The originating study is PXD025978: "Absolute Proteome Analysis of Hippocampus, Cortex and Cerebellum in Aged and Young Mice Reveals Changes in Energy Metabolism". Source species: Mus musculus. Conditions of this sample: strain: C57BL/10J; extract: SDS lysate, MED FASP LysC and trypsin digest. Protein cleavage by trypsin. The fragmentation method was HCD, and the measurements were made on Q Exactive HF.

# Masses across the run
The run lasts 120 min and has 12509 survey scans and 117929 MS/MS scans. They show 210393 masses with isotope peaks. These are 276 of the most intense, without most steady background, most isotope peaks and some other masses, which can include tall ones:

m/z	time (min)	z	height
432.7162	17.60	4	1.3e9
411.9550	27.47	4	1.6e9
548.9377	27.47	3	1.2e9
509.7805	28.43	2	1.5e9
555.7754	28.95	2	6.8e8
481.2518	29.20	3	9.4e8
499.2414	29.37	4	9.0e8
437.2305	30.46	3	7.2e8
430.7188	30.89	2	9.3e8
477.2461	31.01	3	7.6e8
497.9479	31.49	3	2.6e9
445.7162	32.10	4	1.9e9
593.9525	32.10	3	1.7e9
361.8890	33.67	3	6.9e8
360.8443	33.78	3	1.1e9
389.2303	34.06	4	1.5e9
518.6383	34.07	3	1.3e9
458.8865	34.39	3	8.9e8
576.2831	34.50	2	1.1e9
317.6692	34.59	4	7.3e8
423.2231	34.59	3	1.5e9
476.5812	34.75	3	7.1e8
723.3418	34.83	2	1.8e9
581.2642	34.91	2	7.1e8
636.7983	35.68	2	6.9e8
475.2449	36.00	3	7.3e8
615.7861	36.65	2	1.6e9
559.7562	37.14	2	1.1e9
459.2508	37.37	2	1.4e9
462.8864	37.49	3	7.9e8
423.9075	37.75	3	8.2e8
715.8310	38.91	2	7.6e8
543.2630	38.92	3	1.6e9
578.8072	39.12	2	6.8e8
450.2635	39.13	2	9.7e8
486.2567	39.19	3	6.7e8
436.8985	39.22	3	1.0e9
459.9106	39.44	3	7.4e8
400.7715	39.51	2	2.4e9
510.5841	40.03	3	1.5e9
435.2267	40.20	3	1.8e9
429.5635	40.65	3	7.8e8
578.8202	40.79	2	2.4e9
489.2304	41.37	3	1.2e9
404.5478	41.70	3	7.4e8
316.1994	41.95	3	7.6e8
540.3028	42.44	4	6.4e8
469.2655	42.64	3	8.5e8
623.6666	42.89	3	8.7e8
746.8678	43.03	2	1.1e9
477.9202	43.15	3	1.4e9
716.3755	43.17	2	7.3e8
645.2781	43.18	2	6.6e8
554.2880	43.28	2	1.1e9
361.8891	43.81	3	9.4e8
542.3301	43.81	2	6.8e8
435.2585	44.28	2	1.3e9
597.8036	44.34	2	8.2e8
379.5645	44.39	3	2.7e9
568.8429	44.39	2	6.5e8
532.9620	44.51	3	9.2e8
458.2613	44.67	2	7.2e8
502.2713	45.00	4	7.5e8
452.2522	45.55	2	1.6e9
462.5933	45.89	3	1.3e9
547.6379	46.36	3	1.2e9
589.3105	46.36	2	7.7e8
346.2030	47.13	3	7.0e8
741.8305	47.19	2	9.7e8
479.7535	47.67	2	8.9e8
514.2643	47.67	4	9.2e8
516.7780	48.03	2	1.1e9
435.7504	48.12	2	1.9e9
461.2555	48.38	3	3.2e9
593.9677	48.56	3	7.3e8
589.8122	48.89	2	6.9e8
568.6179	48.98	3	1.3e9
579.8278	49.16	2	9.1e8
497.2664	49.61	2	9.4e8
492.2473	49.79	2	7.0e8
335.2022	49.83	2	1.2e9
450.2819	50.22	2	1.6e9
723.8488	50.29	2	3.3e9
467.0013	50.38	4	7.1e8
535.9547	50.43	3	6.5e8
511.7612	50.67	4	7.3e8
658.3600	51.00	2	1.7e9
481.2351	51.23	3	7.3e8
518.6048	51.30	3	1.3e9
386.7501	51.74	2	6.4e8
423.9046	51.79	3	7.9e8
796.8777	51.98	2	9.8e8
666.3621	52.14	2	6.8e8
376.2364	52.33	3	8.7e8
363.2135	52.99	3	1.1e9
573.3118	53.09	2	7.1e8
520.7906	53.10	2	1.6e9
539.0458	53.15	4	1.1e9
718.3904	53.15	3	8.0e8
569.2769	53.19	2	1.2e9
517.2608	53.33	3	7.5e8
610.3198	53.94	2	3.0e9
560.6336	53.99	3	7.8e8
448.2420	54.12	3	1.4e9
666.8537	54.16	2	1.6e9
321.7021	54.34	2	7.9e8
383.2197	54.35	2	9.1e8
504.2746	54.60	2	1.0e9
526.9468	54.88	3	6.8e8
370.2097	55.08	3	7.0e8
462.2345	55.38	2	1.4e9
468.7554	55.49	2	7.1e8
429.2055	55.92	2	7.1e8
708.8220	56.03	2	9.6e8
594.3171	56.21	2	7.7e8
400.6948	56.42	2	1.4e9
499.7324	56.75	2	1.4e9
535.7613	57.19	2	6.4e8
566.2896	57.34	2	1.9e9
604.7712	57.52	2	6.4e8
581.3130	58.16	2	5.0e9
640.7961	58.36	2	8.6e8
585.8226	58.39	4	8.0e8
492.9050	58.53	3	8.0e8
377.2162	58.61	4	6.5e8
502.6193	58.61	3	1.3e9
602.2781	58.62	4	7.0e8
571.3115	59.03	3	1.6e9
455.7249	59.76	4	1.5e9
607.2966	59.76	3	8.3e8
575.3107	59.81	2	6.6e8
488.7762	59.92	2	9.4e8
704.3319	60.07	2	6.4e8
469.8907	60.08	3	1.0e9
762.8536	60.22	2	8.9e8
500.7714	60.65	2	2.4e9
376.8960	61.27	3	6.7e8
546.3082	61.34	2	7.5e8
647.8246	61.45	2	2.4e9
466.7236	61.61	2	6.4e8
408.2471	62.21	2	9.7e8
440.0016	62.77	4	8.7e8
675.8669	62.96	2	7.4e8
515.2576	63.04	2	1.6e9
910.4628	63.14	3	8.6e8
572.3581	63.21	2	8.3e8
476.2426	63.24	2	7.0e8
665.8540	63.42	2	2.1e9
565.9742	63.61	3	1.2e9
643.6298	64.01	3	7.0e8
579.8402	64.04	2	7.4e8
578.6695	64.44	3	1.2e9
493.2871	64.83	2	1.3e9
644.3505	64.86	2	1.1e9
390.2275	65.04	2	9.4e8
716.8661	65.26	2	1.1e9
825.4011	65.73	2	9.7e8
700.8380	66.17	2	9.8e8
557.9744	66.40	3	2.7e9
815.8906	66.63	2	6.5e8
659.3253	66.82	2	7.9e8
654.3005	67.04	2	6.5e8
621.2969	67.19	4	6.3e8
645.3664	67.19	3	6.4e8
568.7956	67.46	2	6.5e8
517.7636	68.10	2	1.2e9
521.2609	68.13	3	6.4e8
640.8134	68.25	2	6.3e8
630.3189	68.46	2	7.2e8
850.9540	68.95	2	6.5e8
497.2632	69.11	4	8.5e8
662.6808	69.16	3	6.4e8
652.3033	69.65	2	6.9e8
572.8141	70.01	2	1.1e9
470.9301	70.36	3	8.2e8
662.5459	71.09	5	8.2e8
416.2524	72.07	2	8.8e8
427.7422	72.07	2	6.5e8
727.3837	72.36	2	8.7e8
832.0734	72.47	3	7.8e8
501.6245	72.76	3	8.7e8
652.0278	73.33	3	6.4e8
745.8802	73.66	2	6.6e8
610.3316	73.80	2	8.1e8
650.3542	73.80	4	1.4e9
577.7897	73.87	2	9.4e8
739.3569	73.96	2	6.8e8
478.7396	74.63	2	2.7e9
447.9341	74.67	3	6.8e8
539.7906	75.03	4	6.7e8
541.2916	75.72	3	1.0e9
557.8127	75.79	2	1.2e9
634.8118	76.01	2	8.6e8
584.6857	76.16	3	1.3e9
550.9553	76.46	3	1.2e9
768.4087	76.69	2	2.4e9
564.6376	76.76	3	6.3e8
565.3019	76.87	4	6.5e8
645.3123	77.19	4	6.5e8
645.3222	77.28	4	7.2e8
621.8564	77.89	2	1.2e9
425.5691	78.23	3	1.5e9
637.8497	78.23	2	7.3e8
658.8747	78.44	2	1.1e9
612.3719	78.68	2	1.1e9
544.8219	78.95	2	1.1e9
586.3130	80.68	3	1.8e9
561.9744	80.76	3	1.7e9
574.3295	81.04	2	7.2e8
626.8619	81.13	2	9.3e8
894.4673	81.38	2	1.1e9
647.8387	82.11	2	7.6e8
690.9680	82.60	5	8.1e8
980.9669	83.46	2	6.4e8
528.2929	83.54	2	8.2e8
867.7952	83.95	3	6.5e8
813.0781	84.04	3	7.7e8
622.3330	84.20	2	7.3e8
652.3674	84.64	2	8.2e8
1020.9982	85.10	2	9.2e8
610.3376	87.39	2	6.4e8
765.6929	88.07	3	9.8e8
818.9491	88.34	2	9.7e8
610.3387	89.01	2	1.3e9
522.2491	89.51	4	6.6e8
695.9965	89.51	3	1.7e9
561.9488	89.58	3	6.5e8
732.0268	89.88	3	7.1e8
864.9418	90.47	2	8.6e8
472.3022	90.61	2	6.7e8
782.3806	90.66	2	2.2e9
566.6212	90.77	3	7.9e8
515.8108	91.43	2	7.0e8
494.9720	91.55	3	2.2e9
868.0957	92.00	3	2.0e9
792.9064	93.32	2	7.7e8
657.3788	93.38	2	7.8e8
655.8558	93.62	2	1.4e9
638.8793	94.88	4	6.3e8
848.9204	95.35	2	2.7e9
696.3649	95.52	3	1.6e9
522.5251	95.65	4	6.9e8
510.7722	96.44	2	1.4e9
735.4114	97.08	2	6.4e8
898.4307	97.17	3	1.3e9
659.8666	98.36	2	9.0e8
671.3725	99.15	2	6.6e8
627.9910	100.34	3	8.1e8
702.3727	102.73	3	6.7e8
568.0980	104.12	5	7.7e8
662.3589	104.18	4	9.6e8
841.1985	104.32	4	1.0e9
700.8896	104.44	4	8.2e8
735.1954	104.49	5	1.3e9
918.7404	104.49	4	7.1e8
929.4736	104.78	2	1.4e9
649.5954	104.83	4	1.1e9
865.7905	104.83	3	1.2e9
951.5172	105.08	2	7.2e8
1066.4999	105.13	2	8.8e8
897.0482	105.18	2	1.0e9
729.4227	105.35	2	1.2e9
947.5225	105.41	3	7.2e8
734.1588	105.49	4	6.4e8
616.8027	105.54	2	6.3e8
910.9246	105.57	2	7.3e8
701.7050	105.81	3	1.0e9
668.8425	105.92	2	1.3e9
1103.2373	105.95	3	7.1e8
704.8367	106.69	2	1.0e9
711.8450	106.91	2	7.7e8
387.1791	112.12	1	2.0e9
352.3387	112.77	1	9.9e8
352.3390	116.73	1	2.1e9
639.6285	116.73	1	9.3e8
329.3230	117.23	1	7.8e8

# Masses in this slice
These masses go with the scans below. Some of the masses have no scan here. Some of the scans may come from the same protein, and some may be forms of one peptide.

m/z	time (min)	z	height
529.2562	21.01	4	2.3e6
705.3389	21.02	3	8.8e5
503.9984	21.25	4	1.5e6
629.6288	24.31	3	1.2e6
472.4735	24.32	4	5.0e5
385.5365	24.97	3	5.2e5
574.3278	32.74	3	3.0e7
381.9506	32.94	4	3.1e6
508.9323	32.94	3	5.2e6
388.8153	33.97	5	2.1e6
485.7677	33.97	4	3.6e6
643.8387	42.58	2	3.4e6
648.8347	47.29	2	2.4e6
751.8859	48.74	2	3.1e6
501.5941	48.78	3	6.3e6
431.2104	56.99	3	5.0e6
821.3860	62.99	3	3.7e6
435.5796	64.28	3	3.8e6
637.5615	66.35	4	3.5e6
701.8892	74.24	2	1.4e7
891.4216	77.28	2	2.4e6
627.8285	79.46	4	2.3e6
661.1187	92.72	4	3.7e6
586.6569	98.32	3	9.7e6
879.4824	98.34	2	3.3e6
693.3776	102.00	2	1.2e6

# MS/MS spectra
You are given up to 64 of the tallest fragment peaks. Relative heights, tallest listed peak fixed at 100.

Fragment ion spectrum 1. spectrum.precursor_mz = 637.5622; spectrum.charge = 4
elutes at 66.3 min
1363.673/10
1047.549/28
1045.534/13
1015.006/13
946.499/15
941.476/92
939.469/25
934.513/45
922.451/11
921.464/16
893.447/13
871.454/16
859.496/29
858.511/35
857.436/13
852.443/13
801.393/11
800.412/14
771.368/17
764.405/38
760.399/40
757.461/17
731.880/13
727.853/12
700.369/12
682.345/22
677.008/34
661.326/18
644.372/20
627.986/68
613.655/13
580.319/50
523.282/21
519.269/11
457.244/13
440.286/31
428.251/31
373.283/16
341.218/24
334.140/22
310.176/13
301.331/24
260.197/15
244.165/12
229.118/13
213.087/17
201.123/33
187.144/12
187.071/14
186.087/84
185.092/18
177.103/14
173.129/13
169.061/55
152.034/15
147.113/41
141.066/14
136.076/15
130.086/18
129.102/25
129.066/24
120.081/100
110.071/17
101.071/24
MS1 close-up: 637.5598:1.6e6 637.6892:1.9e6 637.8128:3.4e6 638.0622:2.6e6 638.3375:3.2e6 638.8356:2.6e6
Interpretation: GQEGFFPANHVASETLYRDSPPK (very high, 99%)
Labelled peaks:
imm. Q	101.071
imm. H	110.071
imm. F	120.081
y1-H2O+	129.102
y1-NH3+	130.086
imm. Y	136.076
y1+	147.113
b2-NH3+	169.061
int SP	185.092
b2+	186.087
int EG	187.071
y2+	244.165
int EGF	334.140
y3+	341.218
y4+	428.251
int PANHV	519.269
y17+++	627.986
y18+++	677.008
y12++	682.345
y13++	731.880
y14++	800.412
y15++	857.436
y17++	941.476
y18++	1015.006
y12+	1363.673

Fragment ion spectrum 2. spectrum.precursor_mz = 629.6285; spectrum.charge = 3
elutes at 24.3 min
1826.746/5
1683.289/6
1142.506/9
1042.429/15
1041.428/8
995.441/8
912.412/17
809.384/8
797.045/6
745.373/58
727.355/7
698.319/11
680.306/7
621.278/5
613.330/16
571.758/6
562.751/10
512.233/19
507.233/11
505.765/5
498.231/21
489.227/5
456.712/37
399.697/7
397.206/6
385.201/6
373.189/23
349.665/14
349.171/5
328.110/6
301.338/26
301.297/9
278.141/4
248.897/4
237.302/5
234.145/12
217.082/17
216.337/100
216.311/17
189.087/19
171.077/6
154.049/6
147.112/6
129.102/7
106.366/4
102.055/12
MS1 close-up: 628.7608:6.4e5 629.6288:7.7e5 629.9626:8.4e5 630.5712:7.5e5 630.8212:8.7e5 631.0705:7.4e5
Interpretation: HRETSSVDTEPGLEDSK (high, 90%)
Labelled peaks:
imm. E	102.055
y1-H2O+	129.102
y1+	147.112
int TS-H2O	171.077
int TS	189.087
int DT	217.082
y2+	234.145
y3+	349.171
b6++	349.665
y7++	373.189
int EPGL	397.206
b8++	456.712
b9-H2O++	498.231
b9++	507.233
int PGLED	512.233
b10-H2O++	562.751
b10++	571.758
b6-H2O+	680.306
b6+	698.319
y7-H2O+	727.355
y7+	745.373
b8+	912.412
b9-H2O+	995.441
b10+	1142.506

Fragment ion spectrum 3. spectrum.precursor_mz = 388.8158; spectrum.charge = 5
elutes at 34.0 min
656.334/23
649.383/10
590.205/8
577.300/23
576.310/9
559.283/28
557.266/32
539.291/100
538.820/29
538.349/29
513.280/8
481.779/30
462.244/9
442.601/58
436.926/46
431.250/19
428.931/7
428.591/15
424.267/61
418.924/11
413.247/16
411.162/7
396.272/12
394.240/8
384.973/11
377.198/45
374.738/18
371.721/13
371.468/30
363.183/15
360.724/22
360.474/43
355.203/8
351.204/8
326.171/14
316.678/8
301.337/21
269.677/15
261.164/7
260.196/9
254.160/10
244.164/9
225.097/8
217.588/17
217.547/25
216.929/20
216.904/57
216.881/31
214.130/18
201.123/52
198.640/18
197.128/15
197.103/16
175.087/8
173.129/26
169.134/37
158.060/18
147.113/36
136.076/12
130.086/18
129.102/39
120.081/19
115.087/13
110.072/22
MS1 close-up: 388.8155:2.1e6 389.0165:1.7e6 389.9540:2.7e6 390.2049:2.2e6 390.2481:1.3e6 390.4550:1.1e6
Interpretation: GRPLDPRLGPQPVGHSEK (very high, 99%)
Labelled peaks:
imm. H	110.072
y1-H2O+	129.102
y1-NH3+	130.086
y1+	147.113
b2-NH3+	197.103
b2+	214.130
int PLD	326.171
y3+	363.183
y7++	377.198
a4+	396.272
int GHSE	411.162
b4+	424.267
b9++	481.779
b5+	539.291
y5+	557.266
y16+++	576.310
y6+	656.334

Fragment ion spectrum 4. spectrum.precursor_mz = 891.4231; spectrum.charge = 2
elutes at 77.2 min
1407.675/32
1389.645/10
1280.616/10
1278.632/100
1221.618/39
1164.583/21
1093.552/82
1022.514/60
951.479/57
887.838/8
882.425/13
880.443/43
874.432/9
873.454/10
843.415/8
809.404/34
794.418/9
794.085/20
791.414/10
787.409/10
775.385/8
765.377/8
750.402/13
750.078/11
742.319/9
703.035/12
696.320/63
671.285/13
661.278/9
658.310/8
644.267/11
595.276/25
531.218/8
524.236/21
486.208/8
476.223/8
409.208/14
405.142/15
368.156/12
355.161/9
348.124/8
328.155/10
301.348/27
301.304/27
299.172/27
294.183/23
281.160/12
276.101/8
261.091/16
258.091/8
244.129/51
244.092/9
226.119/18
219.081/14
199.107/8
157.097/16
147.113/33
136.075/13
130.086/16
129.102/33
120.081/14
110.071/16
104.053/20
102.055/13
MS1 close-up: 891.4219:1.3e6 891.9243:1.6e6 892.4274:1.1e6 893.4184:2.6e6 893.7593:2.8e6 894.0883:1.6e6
Interpretation: VGSMEGGAAAAALTADDFK (very high, 99%)
Labelled peaks:
imm. E	102.055
imm. M	104.053
imm. F	120.081
a2+	129.102
y1-NH3+	130.086
y1+	147.113
b2+	157.097
int SM	219.081
b3-H2O+	226.119
int EGG	244.092
b3+	244.129
int GSM-H2O	258.091
int ME	261.091
int GSM	276.101
y2+	294.183
int SME	348.124
int GSME	405.142
y3+	409.208
y4+	524.236
y5+	595.276
b8-H2O+	671.285
y6+	696.320
b9-H2O+	742.319
y7+	809.404
y8+	880.443
precursor-H2O++	882.425
y9+	951.479
y10+	1022.514
y11+	1093.552
y12+	1164.583
y13+	1221.618
y14+	1278.632
y15+	1407.675

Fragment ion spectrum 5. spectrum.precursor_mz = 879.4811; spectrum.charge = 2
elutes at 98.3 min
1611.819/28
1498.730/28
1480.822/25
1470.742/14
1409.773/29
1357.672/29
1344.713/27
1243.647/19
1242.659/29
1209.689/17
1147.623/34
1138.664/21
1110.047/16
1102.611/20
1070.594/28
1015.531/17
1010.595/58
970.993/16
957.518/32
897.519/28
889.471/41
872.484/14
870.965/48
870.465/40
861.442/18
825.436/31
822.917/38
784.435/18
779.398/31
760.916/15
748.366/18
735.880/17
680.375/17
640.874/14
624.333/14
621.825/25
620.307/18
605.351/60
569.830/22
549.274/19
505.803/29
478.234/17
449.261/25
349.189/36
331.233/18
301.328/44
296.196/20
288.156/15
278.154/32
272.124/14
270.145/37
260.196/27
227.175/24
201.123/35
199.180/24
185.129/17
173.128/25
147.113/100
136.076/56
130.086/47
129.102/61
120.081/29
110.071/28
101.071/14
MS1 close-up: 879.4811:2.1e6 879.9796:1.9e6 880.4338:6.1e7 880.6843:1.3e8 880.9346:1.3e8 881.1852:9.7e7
Interpretation: RVAGAVTELIQAAEAMK (very high, 99%)
Labelled peaks:
imm. Q	101.071
y1-H2O+	129.102
y1-NH3+	130.086
y1+	147.113
int VT-CO	173.128
int LI-CO	199.180
int VT	201.123
int LI	227.175
int AAE	272.124
y2+	278.154
y3+	349.189
b9++	449.261
y4+	478.234
b10++	505.803
y5+	549.274
b11++	569.830
b12++	605.351
y6+	620.307
b13++	640.874
y7+	748.366
b8+	784.435
y8+	861.442
precursor-H2O++	870.465
precursor-NH3++	870.965
b9+	897.519
y9-NH3+	957.518
b10+	1010.595
b11+	1138.664
b12+	1209.689
b14+	1409.773
b15+	1480.822

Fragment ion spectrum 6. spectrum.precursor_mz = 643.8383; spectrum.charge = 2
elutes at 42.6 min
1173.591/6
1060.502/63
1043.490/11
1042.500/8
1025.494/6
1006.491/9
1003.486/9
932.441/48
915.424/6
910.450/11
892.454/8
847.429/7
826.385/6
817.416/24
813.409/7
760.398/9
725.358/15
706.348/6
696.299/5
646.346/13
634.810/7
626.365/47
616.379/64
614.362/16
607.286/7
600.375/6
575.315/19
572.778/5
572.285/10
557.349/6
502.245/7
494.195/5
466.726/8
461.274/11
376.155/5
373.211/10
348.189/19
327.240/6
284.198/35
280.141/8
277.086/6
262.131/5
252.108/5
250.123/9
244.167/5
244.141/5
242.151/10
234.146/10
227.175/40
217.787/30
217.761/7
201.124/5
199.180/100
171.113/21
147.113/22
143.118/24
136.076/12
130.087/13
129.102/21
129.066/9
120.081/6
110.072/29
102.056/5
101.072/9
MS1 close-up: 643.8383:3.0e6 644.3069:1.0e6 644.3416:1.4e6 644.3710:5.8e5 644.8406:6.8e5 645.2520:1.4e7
Interpretation: LLGAN[+0.9840]GNANINSK (very high, 99%)
Labelled peaks:
int GA-CO	101.072
int GA	129.066
y1-H2O+	129.102
y1-NH3+	130.087
int LG-CO	143.118
y1+	147.113
int LG	171.113
a2+	199.180
b2+	227.175
y2+	234.146
int LGA	242.151
b3+	284.198
y3+	348.189
y4+	461.274
y9++	466.726
y10++	502.245
y5+	575.315
y6+	646.346
y7+	760.398
y8+	817.416
y9-NH3+	915.424
y9+	932.441
y10+	1003.486
y11-H2O+	1042.500
y11-NH3+	1043.490
y11+	1060.502
y12+	1173.591

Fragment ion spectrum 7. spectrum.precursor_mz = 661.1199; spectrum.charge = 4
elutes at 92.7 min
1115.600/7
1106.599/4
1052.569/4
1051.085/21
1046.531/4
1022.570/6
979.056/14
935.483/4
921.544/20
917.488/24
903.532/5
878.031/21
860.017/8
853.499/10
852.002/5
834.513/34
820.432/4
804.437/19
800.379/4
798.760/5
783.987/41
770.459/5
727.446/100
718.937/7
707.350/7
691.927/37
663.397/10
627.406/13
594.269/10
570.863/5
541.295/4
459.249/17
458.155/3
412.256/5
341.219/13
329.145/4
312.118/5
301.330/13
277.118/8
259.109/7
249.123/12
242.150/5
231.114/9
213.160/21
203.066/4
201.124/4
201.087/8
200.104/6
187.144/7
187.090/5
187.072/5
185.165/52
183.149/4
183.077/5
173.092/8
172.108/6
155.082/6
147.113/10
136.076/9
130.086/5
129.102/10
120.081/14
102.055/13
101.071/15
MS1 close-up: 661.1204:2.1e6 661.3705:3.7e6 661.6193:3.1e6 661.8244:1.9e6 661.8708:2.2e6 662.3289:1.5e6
Interpretation: VIQAEGSDSSTLAEIEVLRQRVLK (very high, 99%)
Labelled peaks:
imm. Q	101.071
imm. E	102.055
y1-H2O+	129.102
y1-NH3+	130.086
y1+	147.113
int QA-CO	172.108
int AE-CO	173.092
int AE-H2O	183.077
a2+	185.165
int EG	187.072
int QA	200.104
int AE	201.087
int SD	203.066
b2+	213.160
int IQ	242.150
int QAE	329.145
b3+	341.219
b4+	412.256
b5+	541.295
y9++	570.863
y10++	627.406
y11++	691.927
y12-NH3++	718.937
y12++	727.446
y13++	783.987
b8+	800.379
y14++	834.513
y15++	878.031
y16++	921.544
y17++	979.056
y18++	1022.570
y19++	1051.085
y20-H2O++	1106.599
y20++	1115.600
Probably co-isolated: EFEPLLNWM[+15.9949]K (2+), giving b2+ 277.118, y4+ 594.269, y5+ 707.350, y7+ 917.488, y8+ 1046.531

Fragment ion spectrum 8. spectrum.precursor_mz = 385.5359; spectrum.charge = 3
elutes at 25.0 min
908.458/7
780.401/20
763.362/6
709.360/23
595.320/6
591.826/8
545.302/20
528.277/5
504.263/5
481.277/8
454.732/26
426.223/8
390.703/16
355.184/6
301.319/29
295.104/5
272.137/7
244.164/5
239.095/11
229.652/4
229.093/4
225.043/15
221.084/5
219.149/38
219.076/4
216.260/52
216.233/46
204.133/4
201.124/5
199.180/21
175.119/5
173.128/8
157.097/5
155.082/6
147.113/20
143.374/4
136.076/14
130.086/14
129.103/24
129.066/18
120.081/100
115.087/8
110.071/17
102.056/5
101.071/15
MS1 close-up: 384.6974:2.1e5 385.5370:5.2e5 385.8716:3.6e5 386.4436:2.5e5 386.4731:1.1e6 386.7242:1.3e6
Interpretation: FVGAANYREK (very high, 99%)
Labelled peaks:
int GA-CO	101.071
imm. E	102.056
imm. F	120.081
int GA	129.066
y1-H2O+	129.103
y1-NH3+	130.086
imm. Y	136.076
y1+	147.113
int VG	157.097
a2+	219.149
y5++	355.184
y6++	390.703
y7++	426.223
y8++	454.732
y9++	504.263
y4+	595.320
y5+	709.360
y6+	780.401
y8+	908.458

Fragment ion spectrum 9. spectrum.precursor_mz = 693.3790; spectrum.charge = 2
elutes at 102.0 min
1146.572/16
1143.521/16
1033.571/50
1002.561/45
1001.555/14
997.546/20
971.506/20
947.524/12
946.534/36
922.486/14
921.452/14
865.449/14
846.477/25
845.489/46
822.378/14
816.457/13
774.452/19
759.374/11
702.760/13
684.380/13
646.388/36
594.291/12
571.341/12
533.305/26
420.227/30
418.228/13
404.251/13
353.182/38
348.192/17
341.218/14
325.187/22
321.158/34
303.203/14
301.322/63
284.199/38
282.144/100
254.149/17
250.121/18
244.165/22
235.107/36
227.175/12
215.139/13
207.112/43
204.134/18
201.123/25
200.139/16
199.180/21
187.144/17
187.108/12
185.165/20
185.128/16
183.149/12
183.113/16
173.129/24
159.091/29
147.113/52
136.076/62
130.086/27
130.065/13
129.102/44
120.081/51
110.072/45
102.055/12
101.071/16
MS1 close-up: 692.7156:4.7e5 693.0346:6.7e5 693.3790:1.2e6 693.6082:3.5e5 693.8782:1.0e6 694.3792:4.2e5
Interpretation: [-17.0265]-QVAASTAQLLVACK (very high, 99%)
Labelled peaks:
imm. Q	101.071
y1-H2O+	129.102
y1-NH3+	130.086
y1+	147.113
a2+	183.113
y2+	250.121
a3+	254.149
b3+	282.144
y3+	321.158
a4+	325.187
b4+	353.182
y4+	420.227
y5+	533.305
b7-H2O+	594.291
y6+	646.388
y7+	774.452
y8+	845.489
y9+	946.534
y10+	1033.571
Probably co-isolated: LGLVGVNLSLDGVK (2+), giving b3+ 284.199, y3+ 303.203, y4+ 418.228, y10+ 1001.555

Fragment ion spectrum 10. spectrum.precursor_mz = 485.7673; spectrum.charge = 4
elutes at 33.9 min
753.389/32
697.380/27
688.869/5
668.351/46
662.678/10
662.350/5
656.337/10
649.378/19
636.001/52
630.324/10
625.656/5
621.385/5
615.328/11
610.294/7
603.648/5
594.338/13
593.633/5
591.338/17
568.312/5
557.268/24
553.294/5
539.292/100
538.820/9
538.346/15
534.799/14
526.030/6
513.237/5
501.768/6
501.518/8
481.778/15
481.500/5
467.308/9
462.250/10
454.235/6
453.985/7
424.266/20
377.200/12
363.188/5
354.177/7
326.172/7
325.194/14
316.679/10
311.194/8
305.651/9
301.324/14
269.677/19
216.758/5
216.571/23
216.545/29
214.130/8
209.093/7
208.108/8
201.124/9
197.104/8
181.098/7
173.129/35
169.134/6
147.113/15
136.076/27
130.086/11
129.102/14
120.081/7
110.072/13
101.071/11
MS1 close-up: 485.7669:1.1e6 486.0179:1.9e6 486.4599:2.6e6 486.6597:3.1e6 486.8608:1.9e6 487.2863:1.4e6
The same neutral mass as scan 3, at another charge and at about the same time. Shared peaks include that scan's b4+, b5+, b9++, y1+, y3+, y5+, y6+ and y7++.
Interpretation: GRPLDPRLGPQPVGHSEK (very high, 99%)
Labelled peaks:
imm. Q	101.071
imm. H	110.072
y1-H2O+	129.102
y1-NH3+	130.086
y1+	147.113
b2-NH3+	197.104
b2+	214.130
int PLD	326.172
y3+	363.188
y7++	377.200
b4+	424.266
b9++	481.778
b5+	539.292
y5+	557.268
b11++	594.338
int PRLGPQ	649.378
y6+	656.337
y7+	753.389

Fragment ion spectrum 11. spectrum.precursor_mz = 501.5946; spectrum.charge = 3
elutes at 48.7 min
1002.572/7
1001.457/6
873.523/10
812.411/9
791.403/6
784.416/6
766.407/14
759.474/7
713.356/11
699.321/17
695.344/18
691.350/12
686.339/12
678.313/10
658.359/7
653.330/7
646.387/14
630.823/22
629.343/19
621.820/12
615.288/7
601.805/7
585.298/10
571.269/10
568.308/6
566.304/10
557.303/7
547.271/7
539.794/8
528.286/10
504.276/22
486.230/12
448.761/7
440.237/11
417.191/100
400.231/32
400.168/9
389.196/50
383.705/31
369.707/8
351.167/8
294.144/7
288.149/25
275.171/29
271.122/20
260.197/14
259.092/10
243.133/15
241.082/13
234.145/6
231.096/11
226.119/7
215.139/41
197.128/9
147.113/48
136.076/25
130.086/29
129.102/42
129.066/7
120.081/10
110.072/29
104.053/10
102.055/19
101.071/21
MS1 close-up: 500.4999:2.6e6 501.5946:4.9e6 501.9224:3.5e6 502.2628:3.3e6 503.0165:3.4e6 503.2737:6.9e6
Interpretation: LEEEENLTRELK (very high, 99%)
Labelled peaks:
imm. E	102.055
y1-H2O+	129.102
y1-NH3+	130.086
y1+	147.113
a2+	215.139
b2+	243.133
y2+	260.197
y9-H2O++	557.303
y9++	566.304
y10-H2O++	621.820
y10++	630.823
y5+	646.387
y11-H2O++	686.339
y11++	695.344
y6+	759.474
y7+	873.523
y8+	1002.572

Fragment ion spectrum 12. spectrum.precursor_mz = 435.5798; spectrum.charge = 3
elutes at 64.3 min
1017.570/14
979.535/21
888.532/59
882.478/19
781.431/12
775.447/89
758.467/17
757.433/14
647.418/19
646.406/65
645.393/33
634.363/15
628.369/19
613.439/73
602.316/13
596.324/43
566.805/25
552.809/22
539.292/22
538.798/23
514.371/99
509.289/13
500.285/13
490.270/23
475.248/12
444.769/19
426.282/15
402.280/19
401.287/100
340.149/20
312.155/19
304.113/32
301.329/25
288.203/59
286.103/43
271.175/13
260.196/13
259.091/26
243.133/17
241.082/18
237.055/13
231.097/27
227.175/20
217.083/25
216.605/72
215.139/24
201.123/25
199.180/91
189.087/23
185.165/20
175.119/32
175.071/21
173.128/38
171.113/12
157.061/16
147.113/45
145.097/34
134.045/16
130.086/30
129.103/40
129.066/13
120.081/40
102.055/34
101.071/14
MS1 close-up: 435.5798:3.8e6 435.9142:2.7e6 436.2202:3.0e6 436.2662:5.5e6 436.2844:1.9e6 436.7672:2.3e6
Interpretation: ISSELEMLRVK (very high, 99%)
Labelled peaks:
imm. E	102.055
y1-H2O+	129.103
y1-NH3+	130.086
y1+	147.113
a2+	173.128
b2+	201.123
int SSE-H2O	286.103
int SSE	304.113
y3+	402.280
y7++	444.769
y8-H2O++	500.285
y8++	509.289
y9++	552.809
y10++	596.324
y5+	646.406
y6-H2O+	757.433
y6+	775.447
y7+	888.532
y8+	1017.570

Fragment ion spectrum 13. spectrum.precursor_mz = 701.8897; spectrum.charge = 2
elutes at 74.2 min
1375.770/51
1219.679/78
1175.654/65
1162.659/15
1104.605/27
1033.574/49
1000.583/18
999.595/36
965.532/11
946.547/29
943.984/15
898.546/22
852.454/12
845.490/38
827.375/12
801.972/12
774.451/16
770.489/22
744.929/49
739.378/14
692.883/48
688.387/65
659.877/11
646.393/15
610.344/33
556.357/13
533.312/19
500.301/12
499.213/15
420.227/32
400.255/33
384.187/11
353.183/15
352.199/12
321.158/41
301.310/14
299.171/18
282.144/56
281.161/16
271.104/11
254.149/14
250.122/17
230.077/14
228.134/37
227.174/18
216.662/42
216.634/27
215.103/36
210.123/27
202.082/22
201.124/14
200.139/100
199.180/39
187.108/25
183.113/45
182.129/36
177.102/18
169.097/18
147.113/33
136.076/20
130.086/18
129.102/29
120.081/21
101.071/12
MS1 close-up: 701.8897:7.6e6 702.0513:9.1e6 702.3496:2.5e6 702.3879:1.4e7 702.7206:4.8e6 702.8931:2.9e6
Compared with scan 9, this peptide measures about 17.02 Da heavier. The peaks in common include scan 9's y3+, y4+, y5+, y6+, y7+, y8+, y9+ and y10+. Shifted by that mass: that scan's b3+ to 299.171.
Interpretation: QVAASTAQLLVACK (very high, 99%)
Labelled peaks:
a1+	101.071
y1-H2O+	129.102
y1-NH3+	130.086
y1+	147.113
int LL-CO	199.180
a2+	200.139
b2-H2O+	210.123
int LL	227.174
b2+	228.134
y2+	250.122
b3-H2O+	281.161
b3-NH3+	282.144
b3+	299.171
y3+	321.158
b4-H2O+	352.199
b4-NH3+	353.183
y4+	420.227
y5+	533.312
y6+	646.393
precursor-H2O++	692.883
b8-H2O+	739.378
y7+	774.451
y8+	845.490
b9-H2O+	852.454
y9+	946.547
b10-H2O+	965.532
y10+	1033.574
y11+	1104.605
y12+	1175.654

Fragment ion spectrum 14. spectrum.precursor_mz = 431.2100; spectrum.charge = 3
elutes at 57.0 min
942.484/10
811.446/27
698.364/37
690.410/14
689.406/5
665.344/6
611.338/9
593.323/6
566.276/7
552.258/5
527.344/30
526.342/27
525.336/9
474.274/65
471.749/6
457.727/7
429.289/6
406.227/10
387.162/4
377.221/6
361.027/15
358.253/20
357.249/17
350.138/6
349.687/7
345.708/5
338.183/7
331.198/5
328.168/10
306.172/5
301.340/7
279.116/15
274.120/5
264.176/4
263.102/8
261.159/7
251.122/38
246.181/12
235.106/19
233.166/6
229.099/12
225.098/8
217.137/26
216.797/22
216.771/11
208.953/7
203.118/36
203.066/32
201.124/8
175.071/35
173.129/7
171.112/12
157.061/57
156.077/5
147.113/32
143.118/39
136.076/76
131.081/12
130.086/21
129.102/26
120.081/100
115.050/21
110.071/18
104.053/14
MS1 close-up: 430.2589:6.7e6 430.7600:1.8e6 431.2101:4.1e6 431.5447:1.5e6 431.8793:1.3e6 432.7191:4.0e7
Interpretation: SDFMISHPMVK (very high, 99%)
Labelled peaks:
imm. M	104.053
imm. H	110.071
imm. F	120.081
y1-H2O+	129.102
y1-NH3+	130.086
y1+	147.113
a2+	175.071
b2+	203.066
y2+	246.181
y5++	306.172
int PMV	328.168
int ISH	338.183
y6++	349.687
b3+	350.138
y3+	377.221
y7++	406.227
y8++	471.749
y4+	474.274
y5+	611.338
y6+	698.364
y7+	811.446
y8+	942.484

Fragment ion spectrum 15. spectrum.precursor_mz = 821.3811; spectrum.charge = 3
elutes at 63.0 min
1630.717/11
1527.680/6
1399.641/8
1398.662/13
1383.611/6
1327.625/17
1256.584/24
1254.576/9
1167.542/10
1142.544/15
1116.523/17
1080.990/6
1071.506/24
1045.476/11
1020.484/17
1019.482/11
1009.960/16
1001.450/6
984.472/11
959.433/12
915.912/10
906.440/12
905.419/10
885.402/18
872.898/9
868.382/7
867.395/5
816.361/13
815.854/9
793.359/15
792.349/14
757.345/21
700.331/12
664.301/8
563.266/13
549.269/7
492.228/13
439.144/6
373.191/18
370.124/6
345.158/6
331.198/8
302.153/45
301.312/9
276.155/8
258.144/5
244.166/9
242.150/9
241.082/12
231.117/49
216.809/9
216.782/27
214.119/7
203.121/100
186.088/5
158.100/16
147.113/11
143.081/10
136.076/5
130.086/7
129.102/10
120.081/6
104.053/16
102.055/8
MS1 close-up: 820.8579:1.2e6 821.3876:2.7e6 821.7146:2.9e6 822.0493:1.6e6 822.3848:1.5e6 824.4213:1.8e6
Interpretation: MVAAATSSLCEAANASVQGHASEEK (very high, 99%)
Labelled peaks:
imm. E	102.055
imm. M	104.053
y1-H2O+	129.102
y1-NH3+	130.086
int AA	143.081
y1+	147.113
int AN	186.088
a2+	203.121
int AAA	214.119
b2+	231.117
int VAA	242.150
y2-H2O+	258.144
y2+	276.155
b3+	302.153
b4+	373.191
y4+	492.228
y5+	563.266
y6+	700.331
y7+	757.345
y16++	815.854
y16++ iso1	816.361
y8-H2O+	867.395
y8-NH3+	868.382
y8+	885.402
y18++	915.912
y19++	959.433
y9+	984.472
y20-NH3++	1001.450
y20++	1009.960
b22-H2O++	1020.484
y21++	1045.476
y10+	1071.506
y22++	1080.990
y23++	1116.523
y11+	1142.544
y12+	1256.584
y13+	1327.625
y14+	1398.662
y15+	1527.680
y16+	1630.717

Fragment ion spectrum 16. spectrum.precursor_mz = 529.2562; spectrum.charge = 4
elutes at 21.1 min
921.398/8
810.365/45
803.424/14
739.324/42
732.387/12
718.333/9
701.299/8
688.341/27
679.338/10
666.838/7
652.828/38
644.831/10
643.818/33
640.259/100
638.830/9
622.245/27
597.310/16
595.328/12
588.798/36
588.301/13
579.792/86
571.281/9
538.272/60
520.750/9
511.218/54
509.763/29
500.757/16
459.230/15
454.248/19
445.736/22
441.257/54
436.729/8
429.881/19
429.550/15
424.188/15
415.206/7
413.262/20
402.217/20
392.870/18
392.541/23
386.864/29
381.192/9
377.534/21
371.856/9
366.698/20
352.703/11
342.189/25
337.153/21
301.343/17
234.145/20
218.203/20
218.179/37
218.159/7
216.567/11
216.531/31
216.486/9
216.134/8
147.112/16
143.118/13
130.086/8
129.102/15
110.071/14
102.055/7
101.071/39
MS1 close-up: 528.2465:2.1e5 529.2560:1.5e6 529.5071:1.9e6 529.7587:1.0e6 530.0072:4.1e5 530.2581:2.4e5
Interpretation: RGQVPGHASQGTQAVESSCSK (very high, 99%)
Labelled peaks:
imm. Q	101.071
imm. E	102.055
imm. H	110.071
y1-H2O+	129.102
y1-NH3+	130.086
y1+	147.112
y2-H2O+	216.134
y2+	234.145
y3+	337.153
b3+	342.189
b7++	366.698
b12+++	392.870
b8++	402.217
a4+	413.262
y4+	424.188
b9-H2O++	436.729
b4+	441.257
b9++	445.736
b14+++	459.230
b10-H2O++	500.757
b10++	509.763
y5+	511.218
b11++	538.272
b12-H2O++	579.792
b12++	588.798
b6+	595.328
y6-H2O+	622.245
y6+	640.259
b13-H2O++	643.818
b13++	652.828
b14-H2O++	679.338
b14++	688.341
b7+	732.387
y7+	739.324
b8+	803.424
y8+	810.365
y9-NH3+	921.398

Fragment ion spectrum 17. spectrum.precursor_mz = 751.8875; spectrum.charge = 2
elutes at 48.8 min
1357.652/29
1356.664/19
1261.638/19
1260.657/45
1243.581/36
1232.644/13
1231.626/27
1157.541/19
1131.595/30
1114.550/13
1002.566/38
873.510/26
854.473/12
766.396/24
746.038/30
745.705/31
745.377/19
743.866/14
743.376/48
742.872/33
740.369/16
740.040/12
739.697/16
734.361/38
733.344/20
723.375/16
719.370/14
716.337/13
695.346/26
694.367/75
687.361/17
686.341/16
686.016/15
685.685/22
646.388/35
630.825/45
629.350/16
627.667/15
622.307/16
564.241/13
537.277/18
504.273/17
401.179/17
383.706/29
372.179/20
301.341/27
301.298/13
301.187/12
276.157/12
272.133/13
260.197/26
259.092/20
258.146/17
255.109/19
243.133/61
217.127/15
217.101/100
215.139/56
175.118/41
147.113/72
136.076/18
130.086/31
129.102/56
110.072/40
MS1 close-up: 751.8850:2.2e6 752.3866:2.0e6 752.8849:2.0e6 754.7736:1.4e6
The same neutral mass as scan 11, at another charge and at about the same time. The peaks in common include that scan's b2+, y1+, y2+, y5+, y7+, y8+, y10++ and y11++.
Interpretation: LEEEENLTRELK (very high, 99%)
Labelled peaks:
y1-H2O+	129.102
y1-NH3+	130.086
y1+	147.113
a2+	215.139
b2+	243.133
int EE	259.092
y2+	260.197
b3+	372.179
y10-NH3++	622.307
y10++	630.825
y5+	646.388
y11-H2O++	686.341
y11++	695.346
precursor-NH3++	743.376
y7+	873.510
y8+	1002.566
b9+	1114.550
y9+	1131.595
b10+	1243.581
y10+	1260.657
b11+	1356.664

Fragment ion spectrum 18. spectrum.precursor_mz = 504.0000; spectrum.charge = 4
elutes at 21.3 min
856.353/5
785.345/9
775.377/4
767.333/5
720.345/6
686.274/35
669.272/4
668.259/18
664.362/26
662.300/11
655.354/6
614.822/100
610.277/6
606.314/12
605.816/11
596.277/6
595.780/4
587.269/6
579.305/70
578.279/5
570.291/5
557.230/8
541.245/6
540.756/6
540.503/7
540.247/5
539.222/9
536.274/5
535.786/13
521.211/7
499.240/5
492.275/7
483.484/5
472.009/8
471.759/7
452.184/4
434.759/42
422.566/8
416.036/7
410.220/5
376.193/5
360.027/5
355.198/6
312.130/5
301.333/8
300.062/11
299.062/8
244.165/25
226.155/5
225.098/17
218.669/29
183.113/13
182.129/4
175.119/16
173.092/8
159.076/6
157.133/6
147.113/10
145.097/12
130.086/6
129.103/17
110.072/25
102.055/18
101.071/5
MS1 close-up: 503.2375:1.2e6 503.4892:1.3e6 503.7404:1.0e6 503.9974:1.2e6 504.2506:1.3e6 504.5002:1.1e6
Interpretation: SHSASSEVASSDSRHITVR (very high, 99%)
Labelled peaks:
imm. E	102.055
imm. H	110.072
int SA	159.076
y1+	175.119
b2+	225.098
b3+	312.130
y11+++	410.220
y7++	434.759
b5-H2O+	452.184
y8++	492.275
y9++	535.786
b6-H2O+	539.222
b6+	557.230
y10-H2O++	570.291
y10++	579.305
y11-H2O++	605.816
y11-NH3++	606.314
y11++	614.822
y12-H2O++	655.354
y12++	664.362
b7-H2O+	668.259
b7+	686.274
b8-H2O+	767.333
b8+	785.345

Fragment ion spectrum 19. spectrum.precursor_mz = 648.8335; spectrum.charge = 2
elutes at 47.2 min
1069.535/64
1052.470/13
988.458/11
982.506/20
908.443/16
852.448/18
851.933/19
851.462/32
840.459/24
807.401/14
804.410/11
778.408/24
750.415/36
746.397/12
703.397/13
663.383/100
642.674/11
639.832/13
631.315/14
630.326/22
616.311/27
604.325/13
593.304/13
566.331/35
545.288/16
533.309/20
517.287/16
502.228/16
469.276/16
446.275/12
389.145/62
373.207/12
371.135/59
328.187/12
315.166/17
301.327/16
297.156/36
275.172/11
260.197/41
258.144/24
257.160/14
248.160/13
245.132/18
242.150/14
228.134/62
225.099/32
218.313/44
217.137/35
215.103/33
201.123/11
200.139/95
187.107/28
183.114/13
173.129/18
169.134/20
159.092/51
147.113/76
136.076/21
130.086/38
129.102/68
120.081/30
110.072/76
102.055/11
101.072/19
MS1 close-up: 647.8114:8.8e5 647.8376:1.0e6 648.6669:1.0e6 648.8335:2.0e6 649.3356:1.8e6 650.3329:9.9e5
Interpretation: NLSMTSPPPGPAK (very high, 99%)
Labelled peaks:
y1-H2O+	129.102
y1-NH3+	130.086
y1+	147.113
a2+	200.139
y2-NH3+	201.123
b2+	228.134
b3-H2O+	297.156
b3+	315.166
y5+	469.276
y6+	566.331
precursor-H2O++	639.832
y7+	663.383
y8+	750.415
y9+	851.462
y10+	982.506
y11+	1069.535

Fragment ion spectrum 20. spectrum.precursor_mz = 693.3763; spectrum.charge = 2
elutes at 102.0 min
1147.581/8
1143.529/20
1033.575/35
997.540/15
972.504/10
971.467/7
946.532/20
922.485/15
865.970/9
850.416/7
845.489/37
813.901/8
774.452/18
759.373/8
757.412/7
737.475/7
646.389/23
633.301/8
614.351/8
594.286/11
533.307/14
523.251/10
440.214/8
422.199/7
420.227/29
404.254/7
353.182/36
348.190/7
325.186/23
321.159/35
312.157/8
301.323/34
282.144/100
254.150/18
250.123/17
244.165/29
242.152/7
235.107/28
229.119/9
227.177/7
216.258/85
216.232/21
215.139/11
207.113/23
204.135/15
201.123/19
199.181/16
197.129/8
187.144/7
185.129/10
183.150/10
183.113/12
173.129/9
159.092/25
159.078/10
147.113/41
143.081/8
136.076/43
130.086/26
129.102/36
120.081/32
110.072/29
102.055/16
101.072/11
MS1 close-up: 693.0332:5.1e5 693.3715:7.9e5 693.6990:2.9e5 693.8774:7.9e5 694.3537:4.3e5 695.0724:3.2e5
Same precursor as scan 9 and at about the same time. Shared peaks include scan 9's y3+, y4+, y5+, y6+, y7+, y8+, y9+ and y10+.
Interpretation: [-17.0265]-QVAASTAQLLVACK (very high, 99%)
Labelled peaks:
imm. Q	101.072
y1-H2O+	129.102
y1-NH3+	130.086
int AA	143.081
y1+	147.113
int AS	159.078
a2+	183.113
y2+	250.123
a3+	254.150
b3+	282.144
y3+	321.159
a4+	325.186
b4+	353.182
y4+	420.227
b5-H2O+	422.199
b5+	440.214
b6-H2O+	523.251
y5+	533.307
b7-H2O+	594.286
y6+	646.389
y7+	774.452
y8+	845.489
y9+	946.532
y10+	1033.575

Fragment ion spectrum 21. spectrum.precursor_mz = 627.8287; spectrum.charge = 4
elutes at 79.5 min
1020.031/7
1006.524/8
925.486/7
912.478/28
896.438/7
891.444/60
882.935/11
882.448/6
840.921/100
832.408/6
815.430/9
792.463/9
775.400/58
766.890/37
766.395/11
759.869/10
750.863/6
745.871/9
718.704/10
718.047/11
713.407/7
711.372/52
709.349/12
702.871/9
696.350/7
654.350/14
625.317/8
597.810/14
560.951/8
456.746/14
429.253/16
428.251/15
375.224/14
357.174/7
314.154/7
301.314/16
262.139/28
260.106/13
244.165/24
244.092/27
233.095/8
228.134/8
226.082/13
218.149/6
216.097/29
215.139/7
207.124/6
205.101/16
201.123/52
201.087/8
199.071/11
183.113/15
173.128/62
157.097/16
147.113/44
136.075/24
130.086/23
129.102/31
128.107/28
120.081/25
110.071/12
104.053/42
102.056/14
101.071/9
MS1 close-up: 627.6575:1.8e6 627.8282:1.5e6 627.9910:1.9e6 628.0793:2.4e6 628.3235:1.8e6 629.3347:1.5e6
Interpretation: NEINSTSTFRVLPHPSFVYTAK (high, 90%)
Labelled peaks:
imm. E	102.056
imm. H	110.071
imm. F	120.081
y1-H2O+	129.102
y1-NH3+	130.086
imm. Y	136.075
y1+	147.113
y2-NH3+	201.123
a2+	216.097
y2+	218.149
b2-H2O+	226.082
b2+	244.092
b3+	357.174
y8++	456.746
b11++	625.317
y6-NH3+	711.372
y19+++	718.047
y7+	815.430
b16-NH3++	882.448
y8+	912.478
y16++	925.486

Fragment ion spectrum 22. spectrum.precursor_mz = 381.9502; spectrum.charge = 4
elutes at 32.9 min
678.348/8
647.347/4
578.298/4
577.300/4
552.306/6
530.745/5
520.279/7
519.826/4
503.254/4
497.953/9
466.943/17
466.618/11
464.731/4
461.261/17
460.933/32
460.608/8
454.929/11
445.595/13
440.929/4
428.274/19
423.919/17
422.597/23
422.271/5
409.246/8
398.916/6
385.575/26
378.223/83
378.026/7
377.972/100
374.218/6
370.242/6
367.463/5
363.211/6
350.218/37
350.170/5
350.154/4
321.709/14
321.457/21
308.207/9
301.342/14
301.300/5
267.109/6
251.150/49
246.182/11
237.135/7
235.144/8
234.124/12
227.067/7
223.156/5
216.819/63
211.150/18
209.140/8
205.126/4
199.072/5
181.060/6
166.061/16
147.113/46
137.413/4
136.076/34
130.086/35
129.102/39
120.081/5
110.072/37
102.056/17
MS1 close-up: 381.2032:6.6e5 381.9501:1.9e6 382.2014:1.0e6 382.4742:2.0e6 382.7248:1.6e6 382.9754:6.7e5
Interpretation: IHVVDEHTGQYVK (high, 90%)
Labelled peaks:
imm. E	102.056
imm. H	110.072
y1-H2O+	129.102
y1-NH3+	130.086
imm. Y	136.076
y1+	147.113
y3++	205.126
a2+	223.156
y2+	246.182
b2+	251.150
b3+	350.218
y3+	409.246
y4-NH3+	520.279
y5-NH3+	577.300
y6-NH3+	678.348

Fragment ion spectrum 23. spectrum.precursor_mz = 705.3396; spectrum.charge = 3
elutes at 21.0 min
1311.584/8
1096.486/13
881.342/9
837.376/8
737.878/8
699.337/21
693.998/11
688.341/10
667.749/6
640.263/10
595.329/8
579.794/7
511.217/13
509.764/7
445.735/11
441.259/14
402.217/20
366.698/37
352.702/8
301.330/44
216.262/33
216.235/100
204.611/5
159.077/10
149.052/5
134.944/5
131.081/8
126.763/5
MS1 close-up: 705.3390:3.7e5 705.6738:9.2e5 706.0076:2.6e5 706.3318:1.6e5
Same neutral mass as scan 16, at another charge and at about the same time. Shared peaks include scan 16's b6+, b7++, b8++, b9++, b10++, b14++, y5+ and y6+.
Interpretation: RGQVPGHASQGTQAVESSCSK (high, 90%)
Labelled peaks:
int AS-CO	131.081
int AS	159.077
b7++	366.698
b8++	402.217
b4+	441.259
b9++	445.735
b10++	509.764
y5+	511.217
b12-H2O++	579.794
b6+	595.329
y6+	640.263
b14++	688.341
precursor-H2O+++	699.337
b15++	737.878
y17++	837.376
y11+	1096.486
y13+	1311.584

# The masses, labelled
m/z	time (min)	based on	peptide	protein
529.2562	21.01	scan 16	RGQVPGHASQGTQAVESSCSK	Luzp1
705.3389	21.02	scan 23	RGQVPGHASQGTQAVESSCSK	Luzp1
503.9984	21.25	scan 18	SHSASSEVASSDSRHITVR	a variant or close relative of Luzp1
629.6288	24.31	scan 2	HRETSSVDTEPGLEDSK	Ahi1
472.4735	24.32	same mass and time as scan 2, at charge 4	HRETSSVDTEPGLEDSK	Ahi1
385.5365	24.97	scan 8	FVGAANYREK	Ahi1
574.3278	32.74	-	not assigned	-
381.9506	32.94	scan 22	IHVVDEHTGQYVK	Ahi1
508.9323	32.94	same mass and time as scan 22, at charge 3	IHVVDEHTGQYVK	Ahi1
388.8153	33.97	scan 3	GRPLDPRLGPQPVGHSEK	Ahi1
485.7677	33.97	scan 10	GRPLDPRLGPQPVGHSEK	Ahi1
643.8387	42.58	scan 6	LLGAN[+0.9840]GNANINSK	Ahi1
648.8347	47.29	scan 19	NLSMTSPPPGPAK	Ahi1
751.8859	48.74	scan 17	LEEEENLTRELK	Luzp1
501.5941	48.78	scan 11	LEEEENLTRELK	Luzp1
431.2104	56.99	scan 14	SDFMISHPMVK	Ahi1
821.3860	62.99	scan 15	MVAAATSSLCEAANASVQGHASEEK	Tln2
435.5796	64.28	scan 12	ISSELEMLRVK	Luzp1
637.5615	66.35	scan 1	GQEGFFPANHVASETLYRDSPPK	Ahi1
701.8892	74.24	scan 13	QVAASTAQLLVACK	Tln2 (or a close relative)
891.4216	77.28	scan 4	VGSMEGGAAAAALTADDFK	Ylpm1
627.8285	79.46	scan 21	NEINSTSTFRVLPHPSFVYTAK	Ahi1
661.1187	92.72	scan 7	VIQAEGSDSSTLAEIEVLRQRVLK	Luzp1
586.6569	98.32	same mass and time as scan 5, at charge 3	RVAGAVTELIQAAEAMK	Tln2
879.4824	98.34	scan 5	RVAGAVTELIQAAEAMK	Tln2
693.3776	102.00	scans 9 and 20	[-17.0265]-QVAASTAQLLVACK	Tln2 (or a close relative)

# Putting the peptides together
- Scans 1, 2, 3, 6, 8, 10, 14, 19, 21 and 22: 9 peptides of Jouberin (Ahi1, Q8K3E5). These scans cover residues 207-230, 331-343, 416-432, 533-554, 687-696, 851-863, 947-969 and 999-1016 of its 1047 residues.
- Scans 5, 9, 13, 15 and 20: 3 peptides of Talin-2 (Tln2, Q71LX4). These scans cover residues 2187-2203, 2311-2335 and 2342-2355 of its 2375 residues. 1 of the peptides could also come from a close relative.
- Scans 7, 11, 12, 16, 17, 18 and 23: 5 peptides of Leucine zipper protein 1 (Luzp1, Q8R4U7) or of its close relatives.